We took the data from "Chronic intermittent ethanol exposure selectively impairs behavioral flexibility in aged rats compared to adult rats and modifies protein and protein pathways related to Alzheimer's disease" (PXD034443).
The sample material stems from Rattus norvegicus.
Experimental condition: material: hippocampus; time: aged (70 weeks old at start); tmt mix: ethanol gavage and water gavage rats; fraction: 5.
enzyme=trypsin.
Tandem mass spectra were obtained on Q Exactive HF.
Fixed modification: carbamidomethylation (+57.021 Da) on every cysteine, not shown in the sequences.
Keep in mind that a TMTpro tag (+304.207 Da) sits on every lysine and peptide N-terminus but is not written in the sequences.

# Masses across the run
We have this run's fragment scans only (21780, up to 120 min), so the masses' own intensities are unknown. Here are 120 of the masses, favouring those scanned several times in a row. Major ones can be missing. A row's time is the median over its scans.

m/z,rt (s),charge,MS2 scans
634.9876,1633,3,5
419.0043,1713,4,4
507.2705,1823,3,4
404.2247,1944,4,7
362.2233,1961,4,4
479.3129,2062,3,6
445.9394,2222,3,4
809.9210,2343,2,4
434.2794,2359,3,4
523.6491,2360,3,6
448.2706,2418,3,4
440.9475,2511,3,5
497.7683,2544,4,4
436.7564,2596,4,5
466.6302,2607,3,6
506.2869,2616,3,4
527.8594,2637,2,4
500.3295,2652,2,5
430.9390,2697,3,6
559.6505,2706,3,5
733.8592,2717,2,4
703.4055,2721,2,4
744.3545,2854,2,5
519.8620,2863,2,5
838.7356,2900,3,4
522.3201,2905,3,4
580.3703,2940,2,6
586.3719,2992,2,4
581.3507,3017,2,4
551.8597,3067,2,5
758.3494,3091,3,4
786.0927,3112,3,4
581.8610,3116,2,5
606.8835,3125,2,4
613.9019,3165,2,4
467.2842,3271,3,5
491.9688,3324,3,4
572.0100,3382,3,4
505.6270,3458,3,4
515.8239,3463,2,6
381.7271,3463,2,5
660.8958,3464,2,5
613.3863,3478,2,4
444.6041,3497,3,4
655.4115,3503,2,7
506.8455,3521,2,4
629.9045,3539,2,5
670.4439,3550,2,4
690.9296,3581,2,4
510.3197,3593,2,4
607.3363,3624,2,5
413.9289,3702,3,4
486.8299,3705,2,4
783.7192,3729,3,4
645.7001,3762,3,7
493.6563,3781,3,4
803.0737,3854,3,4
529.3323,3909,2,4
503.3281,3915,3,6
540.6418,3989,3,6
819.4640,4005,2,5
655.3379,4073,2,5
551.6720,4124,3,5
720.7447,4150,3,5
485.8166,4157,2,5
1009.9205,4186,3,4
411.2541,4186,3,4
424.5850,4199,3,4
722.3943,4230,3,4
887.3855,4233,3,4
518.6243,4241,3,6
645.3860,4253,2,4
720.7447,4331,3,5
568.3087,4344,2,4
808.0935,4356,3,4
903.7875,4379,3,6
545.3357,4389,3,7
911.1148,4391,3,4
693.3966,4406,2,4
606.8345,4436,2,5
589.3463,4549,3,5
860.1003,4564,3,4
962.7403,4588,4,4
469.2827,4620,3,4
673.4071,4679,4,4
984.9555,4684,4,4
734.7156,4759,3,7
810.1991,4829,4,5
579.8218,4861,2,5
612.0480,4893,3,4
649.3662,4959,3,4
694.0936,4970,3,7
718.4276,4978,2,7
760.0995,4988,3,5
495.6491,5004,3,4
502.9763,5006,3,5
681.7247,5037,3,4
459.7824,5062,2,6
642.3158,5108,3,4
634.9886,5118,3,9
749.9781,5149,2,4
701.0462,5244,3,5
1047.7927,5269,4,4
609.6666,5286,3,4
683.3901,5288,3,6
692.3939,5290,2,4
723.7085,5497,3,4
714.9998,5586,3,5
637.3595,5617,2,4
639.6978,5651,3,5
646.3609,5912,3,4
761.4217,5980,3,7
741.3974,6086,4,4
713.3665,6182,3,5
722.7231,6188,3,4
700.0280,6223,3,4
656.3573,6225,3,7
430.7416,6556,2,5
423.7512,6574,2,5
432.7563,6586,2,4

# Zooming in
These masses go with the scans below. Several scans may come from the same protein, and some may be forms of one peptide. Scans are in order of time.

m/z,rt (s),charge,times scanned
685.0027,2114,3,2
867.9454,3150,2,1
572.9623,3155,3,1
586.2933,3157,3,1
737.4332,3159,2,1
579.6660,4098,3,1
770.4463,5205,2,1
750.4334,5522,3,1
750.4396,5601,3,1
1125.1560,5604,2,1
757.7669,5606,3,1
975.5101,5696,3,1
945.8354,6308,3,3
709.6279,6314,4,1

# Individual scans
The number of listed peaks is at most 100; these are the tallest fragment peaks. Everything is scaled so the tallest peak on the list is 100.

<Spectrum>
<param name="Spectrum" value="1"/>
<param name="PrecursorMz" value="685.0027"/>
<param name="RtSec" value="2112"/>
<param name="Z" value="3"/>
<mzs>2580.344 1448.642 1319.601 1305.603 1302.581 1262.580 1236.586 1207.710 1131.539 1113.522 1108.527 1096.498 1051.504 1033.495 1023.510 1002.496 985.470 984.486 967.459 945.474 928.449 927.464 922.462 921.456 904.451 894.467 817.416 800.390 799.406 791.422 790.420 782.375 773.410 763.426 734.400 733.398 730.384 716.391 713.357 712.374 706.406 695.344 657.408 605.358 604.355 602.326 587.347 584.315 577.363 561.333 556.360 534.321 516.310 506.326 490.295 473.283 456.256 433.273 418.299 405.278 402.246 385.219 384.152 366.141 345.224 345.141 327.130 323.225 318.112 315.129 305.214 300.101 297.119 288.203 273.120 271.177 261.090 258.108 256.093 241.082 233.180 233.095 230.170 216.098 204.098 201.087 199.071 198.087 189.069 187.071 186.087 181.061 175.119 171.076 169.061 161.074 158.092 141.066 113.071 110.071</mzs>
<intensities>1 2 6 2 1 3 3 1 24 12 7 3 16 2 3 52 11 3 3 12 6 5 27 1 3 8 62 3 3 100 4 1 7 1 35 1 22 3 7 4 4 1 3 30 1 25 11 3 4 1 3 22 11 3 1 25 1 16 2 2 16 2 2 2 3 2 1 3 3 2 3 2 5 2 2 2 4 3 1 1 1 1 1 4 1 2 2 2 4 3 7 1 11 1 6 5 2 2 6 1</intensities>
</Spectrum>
Interpretation: QTAEGMEGQSQEAGGLR
Estimated probability: 99%
Matched peaks: 791.42 is b5, 817.42 is y8, 1002.50 is y10, 734.40 is b4, 605.36 is b3, 922.46 is b6, 473.28 is y5, 602.33 is y6, 1131.54 is y11, 534.32 is b2, 730.38 is y7, 402.25 is y4, 1051.50 is b7, 433.27 is b1, 945.47 is y9, 1113.52 is y11-H2O, 587.35 is b3-H2O, 985.47 is y10-NH3, 175.12 is y1, 516.31 is b2-H2O, 894.47 is a6, 186.09 is internal GQ, 773.41 is b5-H2O, 1108.53 is b8, 713.36 is y7-NH3, 169.06 is internal EG-H2O, 928.45 is y9-NH3, 1319.60 is y13, 927.46 is y9-H2O, 161.07 is internal GM-CO, 297.12 is internal EGQ-H2O, 261.09 is internal ME, 706.41 is a4, 577.36 is a3, 216.10 is internal QS, 712.37 is y7-H2O, 189.07 is internal GM, 800.39 is y8-NH3, 345.22 is y3, 318.11 is internal EGM, 187.07 is internal EG, 258.11 is internal QE, 984.49 is y10-H2O, 799.41 is y8-H2O, 305.21 is intact tag, 1236.59 is b9, 506.33 is a2, 1262.58 is y12, 716.39 is b4-H2O, 1023.51 is a7, 904.45 is b6-H2O, 584.32 is y6-H2O, 158.09 is y1-NH3, 1448.64 is y14, 345.14 is internal SQE, 315.13 is internal EGQ, 201.09 is internal AE, 385.22 is y4-NH3, 288.20 is y2, 198.09 is internal QS-H2O, 1033.50 is b7-H2O, 300.10 is internal EGM-H2O, 405.28 is a1, 271.18 is y2-NH3, 273.12 is internal GQS, 1305.60 is b10-H2O, 456.26 is y5-NH3, 327.13 is internal SQE-H2O, 233.10 is internal ME-CO, 1302.58 is y13-NH3, 763.43 is a5

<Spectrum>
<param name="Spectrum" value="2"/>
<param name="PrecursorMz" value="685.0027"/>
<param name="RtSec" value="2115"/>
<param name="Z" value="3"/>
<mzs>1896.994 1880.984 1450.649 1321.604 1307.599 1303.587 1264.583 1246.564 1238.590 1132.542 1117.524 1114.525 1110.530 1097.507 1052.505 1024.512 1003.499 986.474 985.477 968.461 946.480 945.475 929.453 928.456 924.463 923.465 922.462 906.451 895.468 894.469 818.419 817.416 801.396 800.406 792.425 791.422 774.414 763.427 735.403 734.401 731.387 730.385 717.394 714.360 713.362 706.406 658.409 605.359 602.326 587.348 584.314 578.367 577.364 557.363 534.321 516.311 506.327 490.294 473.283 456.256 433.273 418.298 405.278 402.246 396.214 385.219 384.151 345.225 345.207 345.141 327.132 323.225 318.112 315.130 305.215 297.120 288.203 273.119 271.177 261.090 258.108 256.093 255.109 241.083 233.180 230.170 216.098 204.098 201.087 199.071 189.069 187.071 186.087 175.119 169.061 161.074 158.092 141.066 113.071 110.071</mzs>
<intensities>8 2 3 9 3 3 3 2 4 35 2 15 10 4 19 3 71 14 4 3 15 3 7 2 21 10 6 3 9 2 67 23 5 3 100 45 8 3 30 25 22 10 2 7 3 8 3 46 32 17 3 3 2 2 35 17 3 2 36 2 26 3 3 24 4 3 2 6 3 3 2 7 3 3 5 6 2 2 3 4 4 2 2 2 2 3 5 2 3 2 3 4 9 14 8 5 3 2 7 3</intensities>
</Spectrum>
Same precursor as scan 1 and at about the same time. Shared peaks include scan 1's y2, y3, y4, y5, y6, y7, y8 and y9.
Interpretation: QTAEGMEGQSQEAGGLR
Estimated probability: 99%
Matched peaks: 605.36 is b3, 791.42 is b5, 473.28 is y5, 534.32 is b2, 602.33 is y6, 433.27 is b1, 734.40 is b4, 402.25 is y4, 817.42 is y8, 587.35 is b3-H2O, 516.31 is b2-H2O, 175.12 is y1, 730.39 is y7, 186.09 is internal AGG, 706.41 is a4, 297.12 is internal EGQ-H2O, 922.46 is b6, 345.23 is y3, 305.22 is intact tag, 258.11 is internal AEG, 985.48 is y10-NH3, 945.48 is y9, 158.09 is y1-NH3, 318.11 is internal EGM, 405.28 is a1, 385.22 is y4-NH3, 506.33 is a2, 345.14 is internal SQE, 584.31 is y6-H2O, 713.36 is y7-NH3, 315.13 is internal EGQ, 271.18 is y2-NH3, 763.43 is a5, 456.26 is y5-NH3, 928.46 is y9-NH3, 327.13 is internal SQE-H2O, 288.20 is y2, 273.12 is internal GQS, 577.36 is a3, 894.47 is a6, 255.11 is internal GQS-H2O

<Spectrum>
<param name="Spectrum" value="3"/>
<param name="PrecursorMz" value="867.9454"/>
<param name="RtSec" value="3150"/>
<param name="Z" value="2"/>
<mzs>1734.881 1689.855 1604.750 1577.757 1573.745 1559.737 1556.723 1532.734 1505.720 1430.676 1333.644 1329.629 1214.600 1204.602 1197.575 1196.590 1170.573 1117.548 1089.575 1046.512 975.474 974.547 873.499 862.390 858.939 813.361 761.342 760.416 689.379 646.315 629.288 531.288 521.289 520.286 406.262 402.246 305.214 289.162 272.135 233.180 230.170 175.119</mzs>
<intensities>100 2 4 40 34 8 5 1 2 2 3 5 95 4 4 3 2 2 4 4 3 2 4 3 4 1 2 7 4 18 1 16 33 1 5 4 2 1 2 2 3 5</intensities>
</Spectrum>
Interpretation: TDPAALTDDEINR
Estimated probability: 99%
Matched peaks: 1734.88 is precursor, 1214.60 is y11, 521.29 is b2, 646.32 is y5, 531.29 is y4, 760.42 is b5, 1329.63 is y12, 175.12 is y1, 406.26 is b1, 1204.60 is b9, 873.50 is b6, 1089.58 is b8, 402.25 is y3, 689.38 is b4, 1197.58 is y11-NH3, 1046.51 is y9, 858.94 is precursor-H2O^2, 1333.64 is b10, 975.47 is y8, 862.39 is y7, 1196.59 is y11-H2O, 272.14 is y2-NH3, 761.34 is y6, 305.21 is intact tag, 974.55 is b7, 1117.55 is y10, 629.29 is y5-NH3, 289.16 is y2

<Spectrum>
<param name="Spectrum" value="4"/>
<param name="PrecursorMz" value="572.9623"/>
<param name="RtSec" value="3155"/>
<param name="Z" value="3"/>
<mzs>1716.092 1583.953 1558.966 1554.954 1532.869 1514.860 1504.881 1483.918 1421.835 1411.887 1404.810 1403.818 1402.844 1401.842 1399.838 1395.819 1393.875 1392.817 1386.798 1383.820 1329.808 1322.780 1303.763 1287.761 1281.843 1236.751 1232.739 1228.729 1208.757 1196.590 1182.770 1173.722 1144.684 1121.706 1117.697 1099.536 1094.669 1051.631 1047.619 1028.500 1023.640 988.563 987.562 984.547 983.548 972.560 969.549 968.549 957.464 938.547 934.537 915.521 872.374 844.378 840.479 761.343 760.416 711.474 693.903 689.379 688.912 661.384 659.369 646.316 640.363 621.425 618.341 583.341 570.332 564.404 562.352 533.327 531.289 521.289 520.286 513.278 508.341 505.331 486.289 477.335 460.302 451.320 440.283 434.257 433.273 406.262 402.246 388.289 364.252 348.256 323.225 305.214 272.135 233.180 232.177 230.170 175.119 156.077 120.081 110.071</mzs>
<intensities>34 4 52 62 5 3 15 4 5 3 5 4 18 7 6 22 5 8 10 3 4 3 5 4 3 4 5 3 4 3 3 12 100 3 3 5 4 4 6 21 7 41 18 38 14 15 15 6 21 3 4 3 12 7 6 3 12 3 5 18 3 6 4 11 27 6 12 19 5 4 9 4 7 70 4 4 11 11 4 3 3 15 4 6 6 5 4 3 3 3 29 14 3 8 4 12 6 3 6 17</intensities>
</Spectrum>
Relative to scan 3, this peptide measures about 18.01 Da lighter. The peaks in common include that scan's b2, b4, b5, y1, y3, y4, y5 and y6. Shifted by that mass: that scan's y7 to 844.38, y8 to 957.46, y9 to 1028.50, y10 to 1099.54, y11 to 1196.59.
Interpretation: TDPAALT(-18.01)DDEINR
Estimated probability: 85%
Competing matches: anything else [15%]
Matched peaks: 521.29 is b2, 957.46 is y8, 1028.50 is y9, 689.38 is b4, 305.21 is intact tag, 618.34 is b3, 760.42 is b5, 646.32 is y5, 531.29 is y4, 844.38 is y7, 175.12 is y1, 661.38 is a4, 406.26 is b1, 1099.54 is y10, 513.28 is y4-H2O, 402.25 is y3, 761.34 is y6, 1196.59 is y11, 272.14 is y2-NH3

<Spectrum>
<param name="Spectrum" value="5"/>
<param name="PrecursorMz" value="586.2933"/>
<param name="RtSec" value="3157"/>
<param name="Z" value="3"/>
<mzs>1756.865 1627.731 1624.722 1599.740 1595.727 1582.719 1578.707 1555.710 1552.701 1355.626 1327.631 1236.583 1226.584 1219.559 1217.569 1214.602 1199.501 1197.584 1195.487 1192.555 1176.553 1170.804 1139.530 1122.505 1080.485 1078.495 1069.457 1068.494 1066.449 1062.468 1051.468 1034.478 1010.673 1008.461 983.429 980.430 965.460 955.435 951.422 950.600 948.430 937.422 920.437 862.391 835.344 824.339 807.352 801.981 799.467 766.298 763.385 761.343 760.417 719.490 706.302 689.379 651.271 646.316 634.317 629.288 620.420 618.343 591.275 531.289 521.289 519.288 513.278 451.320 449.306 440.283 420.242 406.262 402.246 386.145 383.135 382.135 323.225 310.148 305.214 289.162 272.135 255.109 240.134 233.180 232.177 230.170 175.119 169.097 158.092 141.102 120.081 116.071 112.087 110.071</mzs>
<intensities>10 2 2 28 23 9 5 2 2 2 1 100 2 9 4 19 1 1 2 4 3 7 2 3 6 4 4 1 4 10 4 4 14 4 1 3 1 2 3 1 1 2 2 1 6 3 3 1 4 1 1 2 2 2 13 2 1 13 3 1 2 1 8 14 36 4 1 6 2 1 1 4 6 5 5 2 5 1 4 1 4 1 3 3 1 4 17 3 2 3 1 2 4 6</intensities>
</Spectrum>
Interpretation: unknown

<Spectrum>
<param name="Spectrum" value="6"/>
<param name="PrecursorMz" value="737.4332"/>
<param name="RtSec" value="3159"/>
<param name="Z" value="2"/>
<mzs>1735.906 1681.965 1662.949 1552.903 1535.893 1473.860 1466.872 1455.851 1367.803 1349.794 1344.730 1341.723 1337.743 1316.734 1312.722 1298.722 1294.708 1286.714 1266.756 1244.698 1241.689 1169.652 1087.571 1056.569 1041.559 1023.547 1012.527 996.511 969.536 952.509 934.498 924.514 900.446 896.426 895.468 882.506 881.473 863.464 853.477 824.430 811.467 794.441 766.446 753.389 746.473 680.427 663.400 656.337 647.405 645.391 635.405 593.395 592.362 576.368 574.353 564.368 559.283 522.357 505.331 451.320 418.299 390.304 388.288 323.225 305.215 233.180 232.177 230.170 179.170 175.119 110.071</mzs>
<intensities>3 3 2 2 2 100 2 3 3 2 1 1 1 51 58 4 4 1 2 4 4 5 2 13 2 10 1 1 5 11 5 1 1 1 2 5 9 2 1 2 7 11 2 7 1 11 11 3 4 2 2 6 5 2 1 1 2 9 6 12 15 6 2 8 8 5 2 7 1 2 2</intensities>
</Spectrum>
Interpretation: LSSAMSAAK
Estimated probability: 99%
Matched peaks: 1473.86 is precursor, 418.30 is b1, 1056.57 is y8, 451.32 is y1, 952.51 is b7, 680.43 is y4, 663.40 is b4, 794.44 is b5, 1023.55 is b8, 881.47 is b6, 522.36 is y2, 305.22 is intact tag, 811.47 is y5, 390.30 is a1, 593.40 is y3, 505.33 is b2, 969.54 is y7, 934.50 is b7-H2O, 592.36 is b3, 882.51 is y6, 635.41 is a4, 576.37 is y3-NH3, 645.39 is b4-H2O, 863.46 is b6-H2O, 766.45 is a5, 924.51 is a7, 574.35 is b3-H2O, 853.48 is a6, 564.37 is a3

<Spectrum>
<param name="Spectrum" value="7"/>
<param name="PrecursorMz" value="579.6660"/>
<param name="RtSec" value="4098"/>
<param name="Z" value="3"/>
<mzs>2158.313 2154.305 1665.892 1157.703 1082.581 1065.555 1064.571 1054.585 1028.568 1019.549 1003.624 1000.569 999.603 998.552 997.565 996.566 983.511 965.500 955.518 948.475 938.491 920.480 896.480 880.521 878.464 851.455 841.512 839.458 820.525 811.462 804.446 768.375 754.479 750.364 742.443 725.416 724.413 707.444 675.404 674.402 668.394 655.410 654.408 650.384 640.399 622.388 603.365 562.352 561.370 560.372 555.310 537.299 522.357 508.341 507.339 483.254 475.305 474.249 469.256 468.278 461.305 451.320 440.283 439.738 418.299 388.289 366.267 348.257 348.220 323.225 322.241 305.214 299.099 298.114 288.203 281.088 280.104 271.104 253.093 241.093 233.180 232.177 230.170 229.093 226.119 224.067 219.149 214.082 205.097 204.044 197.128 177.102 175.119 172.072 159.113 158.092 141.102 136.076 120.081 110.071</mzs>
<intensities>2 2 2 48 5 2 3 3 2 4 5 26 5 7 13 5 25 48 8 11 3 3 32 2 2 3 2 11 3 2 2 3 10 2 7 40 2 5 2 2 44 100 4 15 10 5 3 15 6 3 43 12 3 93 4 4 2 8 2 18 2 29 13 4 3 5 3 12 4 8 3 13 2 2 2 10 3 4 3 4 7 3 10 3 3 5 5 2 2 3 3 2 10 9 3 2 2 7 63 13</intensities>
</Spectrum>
Interpretation: YSIGNGSVFGK
Estimated probability: 99%
Matched peaks: 655.41 is y3, 508.34 is y2, 120.08 is Imm-F, 965.50 is b7-H2O, 668.39 is b3, 555.31 is b2, 725.42 is b4, 896.48 is b6, 451.32 is y1, 983.51 is b7, 468.28 is b1, 650.38 is b3-H2O, 305.21 is intact tag, 440.28 is a1, 537.30 is b2-H2O, 839.46 is b5, 640.40 is a3, 754.48 is y4, 172.07 is internal GN, 955.52 is a7, 136.08 is Imm-Y, 1082.58 is b8, 229.09 is internal GNG, 1064.57 is b8-H2O, 1054.59 is a8, 880.52 is y6-H2O, 1065.56 is b8-NH3, 177.10 is internal FG-CO, 205.10 is internal FG, 841.51 is y5, 878.46 is b6-H2O, 811.46 is a5

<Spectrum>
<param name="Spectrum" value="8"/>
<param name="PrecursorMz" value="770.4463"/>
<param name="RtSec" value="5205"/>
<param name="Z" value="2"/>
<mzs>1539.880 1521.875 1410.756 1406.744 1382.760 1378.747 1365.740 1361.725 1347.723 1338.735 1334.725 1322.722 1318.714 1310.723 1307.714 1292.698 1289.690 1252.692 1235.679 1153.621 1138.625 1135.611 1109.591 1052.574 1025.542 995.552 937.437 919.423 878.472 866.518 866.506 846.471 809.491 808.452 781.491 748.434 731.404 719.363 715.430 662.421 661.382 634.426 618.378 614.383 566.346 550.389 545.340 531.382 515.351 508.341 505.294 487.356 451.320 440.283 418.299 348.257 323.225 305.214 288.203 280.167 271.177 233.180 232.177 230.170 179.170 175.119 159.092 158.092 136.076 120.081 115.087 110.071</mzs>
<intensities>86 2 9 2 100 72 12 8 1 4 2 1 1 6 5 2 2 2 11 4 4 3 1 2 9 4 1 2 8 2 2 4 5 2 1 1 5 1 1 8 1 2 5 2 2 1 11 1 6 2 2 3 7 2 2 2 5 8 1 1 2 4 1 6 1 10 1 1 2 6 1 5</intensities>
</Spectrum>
Interpretation: PLFFGEGTVLR
Estimated probability: 99%
Matched peaks: 1539.88 is precursor, 545.34 is y5, 175.12 is y1, 1025.54 is y9, 305.21 is intact tag, 662.42 is b3, 878.47 is y8, 120.08 is Imm-F, 515.35 is b2, 731.40 is y7, 809.49 is b4, 1138.63 is y10, 995.55 is b6, 1153.62 is b8, 487.36 is a2, 1135.61 is b8-H2O, 271.18 is y2-NH3, 634.43 is a3, 1252.69 is b9, 866.51 is b5, 1052.57 is b7, 158.09 is y1-NH3, 288.20 is y2, 781.49 is a4

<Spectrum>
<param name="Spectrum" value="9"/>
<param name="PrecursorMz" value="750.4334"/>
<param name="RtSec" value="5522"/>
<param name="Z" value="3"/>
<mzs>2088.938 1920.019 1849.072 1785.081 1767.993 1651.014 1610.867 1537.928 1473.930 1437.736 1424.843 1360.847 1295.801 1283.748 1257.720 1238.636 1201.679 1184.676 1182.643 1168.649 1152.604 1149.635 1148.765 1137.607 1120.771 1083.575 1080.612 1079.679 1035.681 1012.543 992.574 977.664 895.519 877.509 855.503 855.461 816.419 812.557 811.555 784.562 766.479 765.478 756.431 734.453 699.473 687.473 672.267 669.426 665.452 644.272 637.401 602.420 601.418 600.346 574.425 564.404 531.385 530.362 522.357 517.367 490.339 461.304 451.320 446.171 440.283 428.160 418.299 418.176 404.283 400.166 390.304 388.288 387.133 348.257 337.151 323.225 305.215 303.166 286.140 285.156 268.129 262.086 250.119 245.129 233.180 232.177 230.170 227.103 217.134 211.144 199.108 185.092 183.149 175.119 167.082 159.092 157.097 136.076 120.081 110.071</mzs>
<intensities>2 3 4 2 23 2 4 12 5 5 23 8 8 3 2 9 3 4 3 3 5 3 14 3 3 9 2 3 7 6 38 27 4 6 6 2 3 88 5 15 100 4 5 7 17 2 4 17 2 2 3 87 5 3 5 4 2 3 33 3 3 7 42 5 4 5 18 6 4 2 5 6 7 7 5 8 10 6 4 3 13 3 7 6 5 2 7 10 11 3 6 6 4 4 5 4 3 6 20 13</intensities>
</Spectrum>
Interpretation: LALPIPSTCPEPFAK
Estimated probability: 99%
Matched peaks: 766.48 is y4, 812.56 is b5, 602.42 is b3, 451.32 is y1, 992.57 is y6, 522.36 is y2, 120.08 is Imm-F, 418.30 is b1, 699.47 is b4, 669.43 is y3, 784.56 is a5, 268.13 is internal PST-H2O, 217.13 is internal PF-CO, 305.22 is intact tag, 227.10 is internal PE, 387.13 is internal CPE, 199.11 is internal PE-CO, 245.13 is internal PF, 877.51 is y5-H2O, 185.09 is internal PS, 1152.60 is y7, 446.17 is internal PSTC, 574.43 is a3, 1437.74 is y10, 390.30 is a1, 167.08 is internal PS-H2O, 672.27 is internal PSTCPE, 183.15 is internal LP-CO, 895.52 is y5, 286.14 is internal PST, 157.10 is internal PS-CO, 262.09 is internal TC, 1079.68 is b8-H2O, 211.14 is internal LP, 1257.72 is b9

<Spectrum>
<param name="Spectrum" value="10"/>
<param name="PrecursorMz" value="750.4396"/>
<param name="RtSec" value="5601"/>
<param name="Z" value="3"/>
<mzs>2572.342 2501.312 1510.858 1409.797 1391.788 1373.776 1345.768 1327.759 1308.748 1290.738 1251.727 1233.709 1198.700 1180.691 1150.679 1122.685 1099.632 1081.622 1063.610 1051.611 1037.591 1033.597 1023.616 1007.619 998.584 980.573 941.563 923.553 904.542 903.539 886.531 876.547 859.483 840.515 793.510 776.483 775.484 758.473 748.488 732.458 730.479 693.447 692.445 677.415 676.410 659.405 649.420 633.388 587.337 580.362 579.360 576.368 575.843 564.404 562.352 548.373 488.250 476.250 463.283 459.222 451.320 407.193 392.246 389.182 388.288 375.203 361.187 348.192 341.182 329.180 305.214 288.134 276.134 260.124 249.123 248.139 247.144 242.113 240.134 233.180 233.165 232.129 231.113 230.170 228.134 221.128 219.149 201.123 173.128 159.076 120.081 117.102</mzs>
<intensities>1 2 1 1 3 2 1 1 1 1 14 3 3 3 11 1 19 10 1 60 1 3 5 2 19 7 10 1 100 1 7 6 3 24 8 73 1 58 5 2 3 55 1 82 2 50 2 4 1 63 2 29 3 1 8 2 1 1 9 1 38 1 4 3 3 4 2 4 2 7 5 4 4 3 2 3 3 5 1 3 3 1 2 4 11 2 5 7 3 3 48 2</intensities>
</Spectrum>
Interpretation: SALTVQFVTGTFIEK
Estimated probability: 99%
Matched peaks: 904.54 is b6, 677.42 is b4, 776.48 is b5, 580.36 is y2, 1051.61 is b7, 758.47 is b5-H2O, 693.45 is y3, 659.41 is b4-H2O, 120.08 is Imm-F, 451.32 is y1, 576.37 is b3, 840.52 is y4, 1099.63 is y7, 998.58 is y6, 1251.73 is b9, 228.13 is internal VQ, 1150.68 is b8, 941.56 is y5, 1081.62 is y7-H2O, 463.28 is b2, 562.35 is y2-H2O, 329.18 is internal TVQ, 201.12 is internal TV, 886.53 is b6-H2O, 980.57 is y6-H2O, 876.55 is a6, 1023.62 is a7, 748.49 is a5, 219.15 is internal FV-CO, 305.21 is intact tag, 242.11 is internal TGT-H2O, 348.19 is internal FVT, 276.13 is internal QF, 375.20 is internal VQF, 392.25 is b1, 1391.79 is b11-H2O, 248.14 is internal QF-CO, 1198.70 is y8, 260.12 is internal TGT, 1233.71 is b9-H2O, 173.13 is internal TV-CO, 247.14 is internal FV, 1033.60 is b7-H2O, 159.08 is internal TG, 1180.69 is y8-H2O, 548.37 is a3, 221.13 is internal TF-CO, 649.42 is a4, 231.11 is internal TF-H2O, 249.12 is internal TF, 1290.74 is b10-H2O, 923.55 is y5-H2O, 1345.77 is y9, 1327.76 is y9-H2O, 1409.80 is b11, 407.19 is internal TGTF, 1308.75 is b10, 1122.69 is a8, 476.25 is internal TVQF

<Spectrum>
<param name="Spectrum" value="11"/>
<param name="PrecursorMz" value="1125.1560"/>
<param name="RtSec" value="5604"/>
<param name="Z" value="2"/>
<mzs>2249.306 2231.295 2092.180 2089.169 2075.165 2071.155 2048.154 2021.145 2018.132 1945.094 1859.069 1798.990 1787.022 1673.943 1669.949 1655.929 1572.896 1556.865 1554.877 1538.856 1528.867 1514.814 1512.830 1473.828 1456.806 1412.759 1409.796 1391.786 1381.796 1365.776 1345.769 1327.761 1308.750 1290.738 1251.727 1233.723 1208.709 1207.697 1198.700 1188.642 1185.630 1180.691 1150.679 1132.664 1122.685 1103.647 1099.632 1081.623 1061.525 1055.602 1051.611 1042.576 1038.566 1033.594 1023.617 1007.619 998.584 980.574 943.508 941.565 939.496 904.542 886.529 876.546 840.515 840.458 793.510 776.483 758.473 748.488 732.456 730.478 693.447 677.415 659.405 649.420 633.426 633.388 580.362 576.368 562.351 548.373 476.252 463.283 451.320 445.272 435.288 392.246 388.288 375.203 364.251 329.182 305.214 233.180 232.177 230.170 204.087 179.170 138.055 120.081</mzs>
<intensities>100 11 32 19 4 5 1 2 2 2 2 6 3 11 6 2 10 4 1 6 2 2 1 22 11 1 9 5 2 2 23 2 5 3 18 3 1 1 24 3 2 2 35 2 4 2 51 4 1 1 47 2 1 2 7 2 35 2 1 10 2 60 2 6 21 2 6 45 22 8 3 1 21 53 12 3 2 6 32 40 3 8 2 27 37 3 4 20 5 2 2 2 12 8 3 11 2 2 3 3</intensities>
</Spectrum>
The same neutral mass as scan 10, in a different charge state and at about the same time. The peaks in common include scan 10's y2, y3, y4, y5, y6, y7, y8 and y9.
Interpretation: SALTVQFVTGTFIEK
Estimated probability: 99%
Matched peaks: 2249.31 is precursor, 904.54 is b6, 677.42 is b4, 1099.63 is y7, 1051.61 is b7, 776.48 is b5, 576.37 is b3, 451.32 is y1, 1150.68 is b8, 998.58 is y6, 580.36 is y2, 463.28 is b2, 1198.70 is y8, 1345.77 is y9, 758.47 is b5-H2O, 1473.83 is y10, 693.45 is y3, 840.52 is y4, 392.25 is b1, 1251.73 is b9, 305.21 is intact tag, 659.41 is b4-H2O, 1673.94 is y12, 1456.81 is y10-NH3, 941.57 is y5, 1572.90 is y11, 1409.80 is b11, 748.49 is a5, 548.37 is a3, 1023.62 is a7, 876.55 is a6, 1669.95 is b13, 1538.86 is b12-H2O, 1798.99 is b14, 1308.75 is b10, 1391.79 is b11-H2O, 435.29 is a2, 1081.62 is y7-H2O, 1556.87 is b12, 1122.69 is a8, 649.42 is a4, 562.35 is y2-H2O, 1233.72 is b9-H2O, 1787.02 is y13, 120.08 is Imm-F, 445.27 is b2-H2O, 1290.74 is b10-H2O, 1327.76 is y9-H2O, 1033.59 is b7-H2O, 364.25 is a1, 1180.69 is y8-H2O, 375.20 is internal VQF, 980.57 is y6-H2O, 1528.87 is a12, 1655.93 is y12-H2O, 476.25 is internal TVQF, 886.53 is b6-H2O, 1132.66 is b8-H2O, 329.18 is internal TVQ, 1381.80 is a11, 1554.88 is y11-H2O

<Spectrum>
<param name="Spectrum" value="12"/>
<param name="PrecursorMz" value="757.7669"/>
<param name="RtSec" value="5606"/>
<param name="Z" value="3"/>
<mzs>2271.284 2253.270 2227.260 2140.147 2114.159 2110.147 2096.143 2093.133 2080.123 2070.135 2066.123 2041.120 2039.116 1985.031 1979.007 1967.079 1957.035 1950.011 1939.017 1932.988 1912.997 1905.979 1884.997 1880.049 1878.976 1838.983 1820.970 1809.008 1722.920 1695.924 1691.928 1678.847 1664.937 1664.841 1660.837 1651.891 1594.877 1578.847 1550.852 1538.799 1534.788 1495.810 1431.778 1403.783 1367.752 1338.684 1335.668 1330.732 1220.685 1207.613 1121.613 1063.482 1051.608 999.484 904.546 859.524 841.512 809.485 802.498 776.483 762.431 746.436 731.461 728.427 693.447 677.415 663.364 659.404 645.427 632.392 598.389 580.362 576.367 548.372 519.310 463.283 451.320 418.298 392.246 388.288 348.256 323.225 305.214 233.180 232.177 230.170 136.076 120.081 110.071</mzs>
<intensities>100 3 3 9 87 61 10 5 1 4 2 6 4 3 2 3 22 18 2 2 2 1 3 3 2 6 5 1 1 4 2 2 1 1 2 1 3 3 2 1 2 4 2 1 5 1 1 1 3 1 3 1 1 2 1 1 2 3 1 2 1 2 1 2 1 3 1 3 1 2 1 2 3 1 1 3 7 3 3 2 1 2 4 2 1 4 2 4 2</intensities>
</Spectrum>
Interpretation: none found

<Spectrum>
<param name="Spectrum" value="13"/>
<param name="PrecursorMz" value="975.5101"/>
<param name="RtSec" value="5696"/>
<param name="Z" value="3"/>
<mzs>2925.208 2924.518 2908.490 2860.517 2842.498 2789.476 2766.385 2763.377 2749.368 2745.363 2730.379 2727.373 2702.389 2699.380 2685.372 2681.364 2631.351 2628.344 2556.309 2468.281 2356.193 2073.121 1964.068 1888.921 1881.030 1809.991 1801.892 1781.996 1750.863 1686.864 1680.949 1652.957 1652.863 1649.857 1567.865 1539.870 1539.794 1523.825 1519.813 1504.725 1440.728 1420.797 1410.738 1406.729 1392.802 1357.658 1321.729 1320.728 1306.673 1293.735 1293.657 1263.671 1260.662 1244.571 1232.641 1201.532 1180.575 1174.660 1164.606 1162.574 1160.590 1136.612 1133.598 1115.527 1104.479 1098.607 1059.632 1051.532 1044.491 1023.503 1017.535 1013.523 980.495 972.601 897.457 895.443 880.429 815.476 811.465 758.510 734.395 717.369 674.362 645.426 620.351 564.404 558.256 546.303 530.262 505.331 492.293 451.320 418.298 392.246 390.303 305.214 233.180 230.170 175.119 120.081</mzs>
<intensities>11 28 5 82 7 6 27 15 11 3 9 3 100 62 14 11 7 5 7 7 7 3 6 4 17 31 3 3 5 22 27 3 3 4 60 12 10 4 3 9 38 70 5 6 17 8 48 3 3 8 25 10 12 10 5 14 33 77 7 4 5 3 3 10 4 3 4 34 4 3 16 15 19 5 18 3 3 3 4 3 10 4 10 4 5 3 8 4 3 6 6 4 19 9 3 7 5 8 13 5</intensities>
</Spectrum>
Interpretation: no reliable match

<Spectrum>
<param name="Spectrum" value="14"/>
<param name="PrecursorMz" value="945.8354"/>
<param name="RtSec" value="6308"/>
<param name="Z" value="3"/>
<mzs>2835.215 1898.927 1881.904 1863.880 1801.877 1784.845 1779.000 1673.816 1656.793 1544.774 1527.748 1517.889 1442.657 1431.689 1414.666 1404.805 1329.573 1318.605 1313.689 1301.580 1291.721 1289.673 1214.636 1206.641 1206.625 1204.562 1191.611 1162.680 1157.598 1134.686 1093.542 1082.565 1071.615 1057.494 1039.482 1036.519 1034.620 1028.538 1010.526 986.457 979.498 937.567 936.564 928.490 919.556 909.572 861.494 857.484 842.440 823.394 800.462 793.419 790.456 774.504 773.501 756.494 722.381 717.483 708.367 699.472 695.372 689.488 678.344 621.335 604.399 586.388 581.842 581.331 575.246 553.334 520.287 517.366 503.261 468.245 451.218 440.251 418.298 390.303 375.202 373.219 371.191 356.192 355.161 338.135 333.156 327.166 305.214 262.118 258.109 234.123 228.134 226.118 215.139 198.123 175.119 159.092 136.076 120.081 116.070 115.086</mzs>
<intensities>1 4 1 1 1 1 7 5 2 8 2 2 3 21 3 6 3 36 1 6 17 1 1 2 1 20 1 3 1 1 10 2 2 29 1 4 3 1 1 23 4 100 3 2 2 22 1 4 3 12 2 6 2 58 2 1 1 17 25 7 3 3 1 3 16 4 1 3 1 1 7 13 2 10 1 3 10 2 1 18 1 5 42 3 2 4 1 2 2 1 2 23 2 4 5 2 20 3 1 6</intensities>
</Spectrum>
Interpretation: LVSIGYPQELLNFAYDSTFPTR
Estimated probability: 99%
Matched peaks: 937.57 is b6, 774.50 is b5, 355.16 is internal PQE, 1318.61 is y11, 1057.49 is y9, 708.37 is y6, 226.12 is internal PQ, 986.46 is y8, 909.57 is a6, 1431.69 is y12, 1204.56 is y10, 136.08 is Imm-Y, 373.22 is y3, 1291.72 is b9, 717.48 is b4, 604.40 is b3, 517.37 is b2, 823.39 is y7, 418.30 is b1, 468.25 is internal PQEL, 1544.77 is y13, 520.29 is y4, 699.47 is b4-H2O, 1779.00 is b13, 1404.81 is b10, 1301.58 is y11-NH3, 356.19 is y3-NH3, 1673.82 is y14, 175.12 is y1, 586.39 is b3-H2O, 1898.93 is y16, 198.12 is internal PQ-CO, 1414.67 is y12-NH3, 1034.62 is b7, 120.08 is Imm-F, 621.34 is y5, 1162.68 is b8, 689.49 is a4, 695.37 is internal PQELLN, 581.33 is internal PQELL, 262.12 is internal NF, 258.11 is internal QE, 1656.79 is y14-NH3, 390.30 is a1, 228.13 is internal LN, 1527.75 is y13-NH3, 919.56 is b6-H2O, 333.16 is internal NFA, 1517.89 is b11, 503.26 is y4-NH3, 305.21 is intact tag, 375.20 is internal LNF, 1134.69 is a8, 234.12 is internal NF-CO, 371.19 is internal QEL, 756.49 is b5-H2O, 1801.88 is y15, 1784.85 is y15-NH3, 1881.90 is y16-NH3, 1039.48 is y9-H2O

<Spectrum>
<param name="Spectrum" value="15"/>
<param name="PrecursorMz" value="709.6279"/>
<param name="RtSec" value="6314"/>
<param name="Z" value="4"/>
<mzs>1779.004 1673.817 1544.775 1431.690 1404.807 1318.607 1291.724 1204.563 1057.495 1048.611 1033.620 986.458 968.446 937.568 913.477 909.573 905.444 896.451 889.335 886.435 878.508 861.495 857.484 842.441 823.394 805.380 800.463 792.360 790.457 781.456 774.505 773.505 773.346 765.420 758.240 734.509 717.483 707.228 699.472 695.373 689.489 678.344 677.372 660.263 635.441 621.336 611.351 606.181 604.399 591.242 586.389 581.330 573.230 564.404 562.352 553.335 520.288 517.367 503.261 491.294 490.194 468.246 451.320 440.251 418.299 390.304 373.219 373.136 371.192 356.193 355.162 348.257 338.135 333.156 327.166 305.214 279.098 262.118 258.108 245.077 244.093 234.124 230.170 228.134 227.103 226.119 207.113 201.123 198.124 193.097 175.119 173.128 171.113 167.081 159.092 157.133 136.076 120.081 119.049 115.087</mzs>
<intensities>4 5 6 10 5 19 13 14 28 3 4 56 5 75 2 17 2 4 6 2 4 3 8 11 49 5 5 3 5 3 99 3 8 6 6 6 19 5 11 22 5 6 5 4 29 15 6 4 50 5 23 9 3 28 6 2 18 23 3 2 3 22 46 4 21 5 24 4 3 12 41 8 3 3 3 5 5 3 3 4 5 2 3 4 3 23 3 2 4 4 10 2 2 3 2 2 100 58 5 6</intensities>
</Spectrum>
The same neutral mass as scan 14, at another charge and at about the same time. Shared peaks include scan 14's y7, y8, y9, y10, y11, y12, y13 and y14.
Interpretation: LVSIGYPQELLNFAYDSTFPTR
Estimated probability: 99%
Matched peaks: 136.08 is Imm-Y, 774.51 is b5, 937.57 is b6, 120.08 is Imm-F, 986.46 is y8, 604.40 is b3, 823.39 is y7, 355.16 is internal PQE, 1057.50 is y9, 373.22 is y3, 517.37 is b2, 226.12 is internal PQ, 586.39 is b3-H2O, 468.25 is internal PQEL, 695.37 is internal PQELLN, 418.30 is b1, 717.48 is b4, 1318.61 is y11, 520.29 is y4, 909.57 is a6, 621.34 is y5, 1204.56 is y10, 1291.72 is b9, 356.19 is y3-NH3, 699.47 is b4-H2O, 1431.69 is y12, 175.12 is y1, 581.33 is internal PQELL, 1544.78 is y13, 305.21 is intact tag, 279.10 is internal YD, 390.30 is a1, 805.38 is y7-H2O, 968.45 is y8-H2O, 1673.82 is y14, 689.49 is a4, 1404.81 is b10, 1779.00 is b13, 198.12 is internal PQ-CO, 228.13 is internal LN, 262.12 is internal NF, 258.11 is internal QE, 333.16 is internal NFA, 503.26 is y4-NH3, 371.19 is internal QEL, 171.11 is internal IG, 234.12 is internal NF-CO, 201.12 is internal SI, 173.13 is internal SI-CO

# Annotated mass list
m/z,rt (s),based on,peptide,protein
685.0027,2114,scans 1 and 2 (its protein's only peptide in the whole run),QTAEGMEGQSQEAGGLR,Macrod2 (rests on one peptide)
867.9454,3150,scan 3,TDPAALTDDEINR,Mthfd1
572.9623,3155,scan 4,TDPAALT(-18.01)DDEINR,Mthfd1
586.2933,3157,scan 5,not assigned,-
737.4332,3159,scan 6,LSSAMSAAK,Mdh1
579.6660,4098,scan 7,YSIGNGSVFGK,Mdh1
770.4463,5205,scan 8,PLFFGEGTVLR,Nt5c2
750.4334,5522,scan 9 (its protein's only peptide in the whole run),LALPIPSTCPEPFAK,Map3k9 (rests on one peptide)
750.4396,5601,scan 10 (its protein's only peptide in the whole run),SALTVQFVTGTFIEK,Rap2c (rests on one peptide)
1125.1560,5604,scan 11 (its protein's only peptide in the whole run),SALTVQFVTGTFIEK,Rap2c (rests on one peptide)
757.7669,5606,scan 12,not assigned,-
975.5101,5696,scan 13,not assigned,-
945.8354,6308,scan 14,LVSIGYPQELLNFAYDSTFPTR,Nt5c2
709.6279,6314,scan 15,LVSIGYPQELLNFAYDSTFPTR,Nt5c2

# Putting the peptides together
- Scans 6 and 7: 2 peptides of Malate dehydrogenase, cytoplasmic (Mdh1, O88989). These scans cover residues 22-32 and 240-248 of its 334 residues.
- Scans 8, 14 and 15: 2 peptides of Cytosolic purine 5'-nucleotidase (Nt5c2, D3ZMY7). These scans cover residues 77-98 and 293-303 of its 560 residues.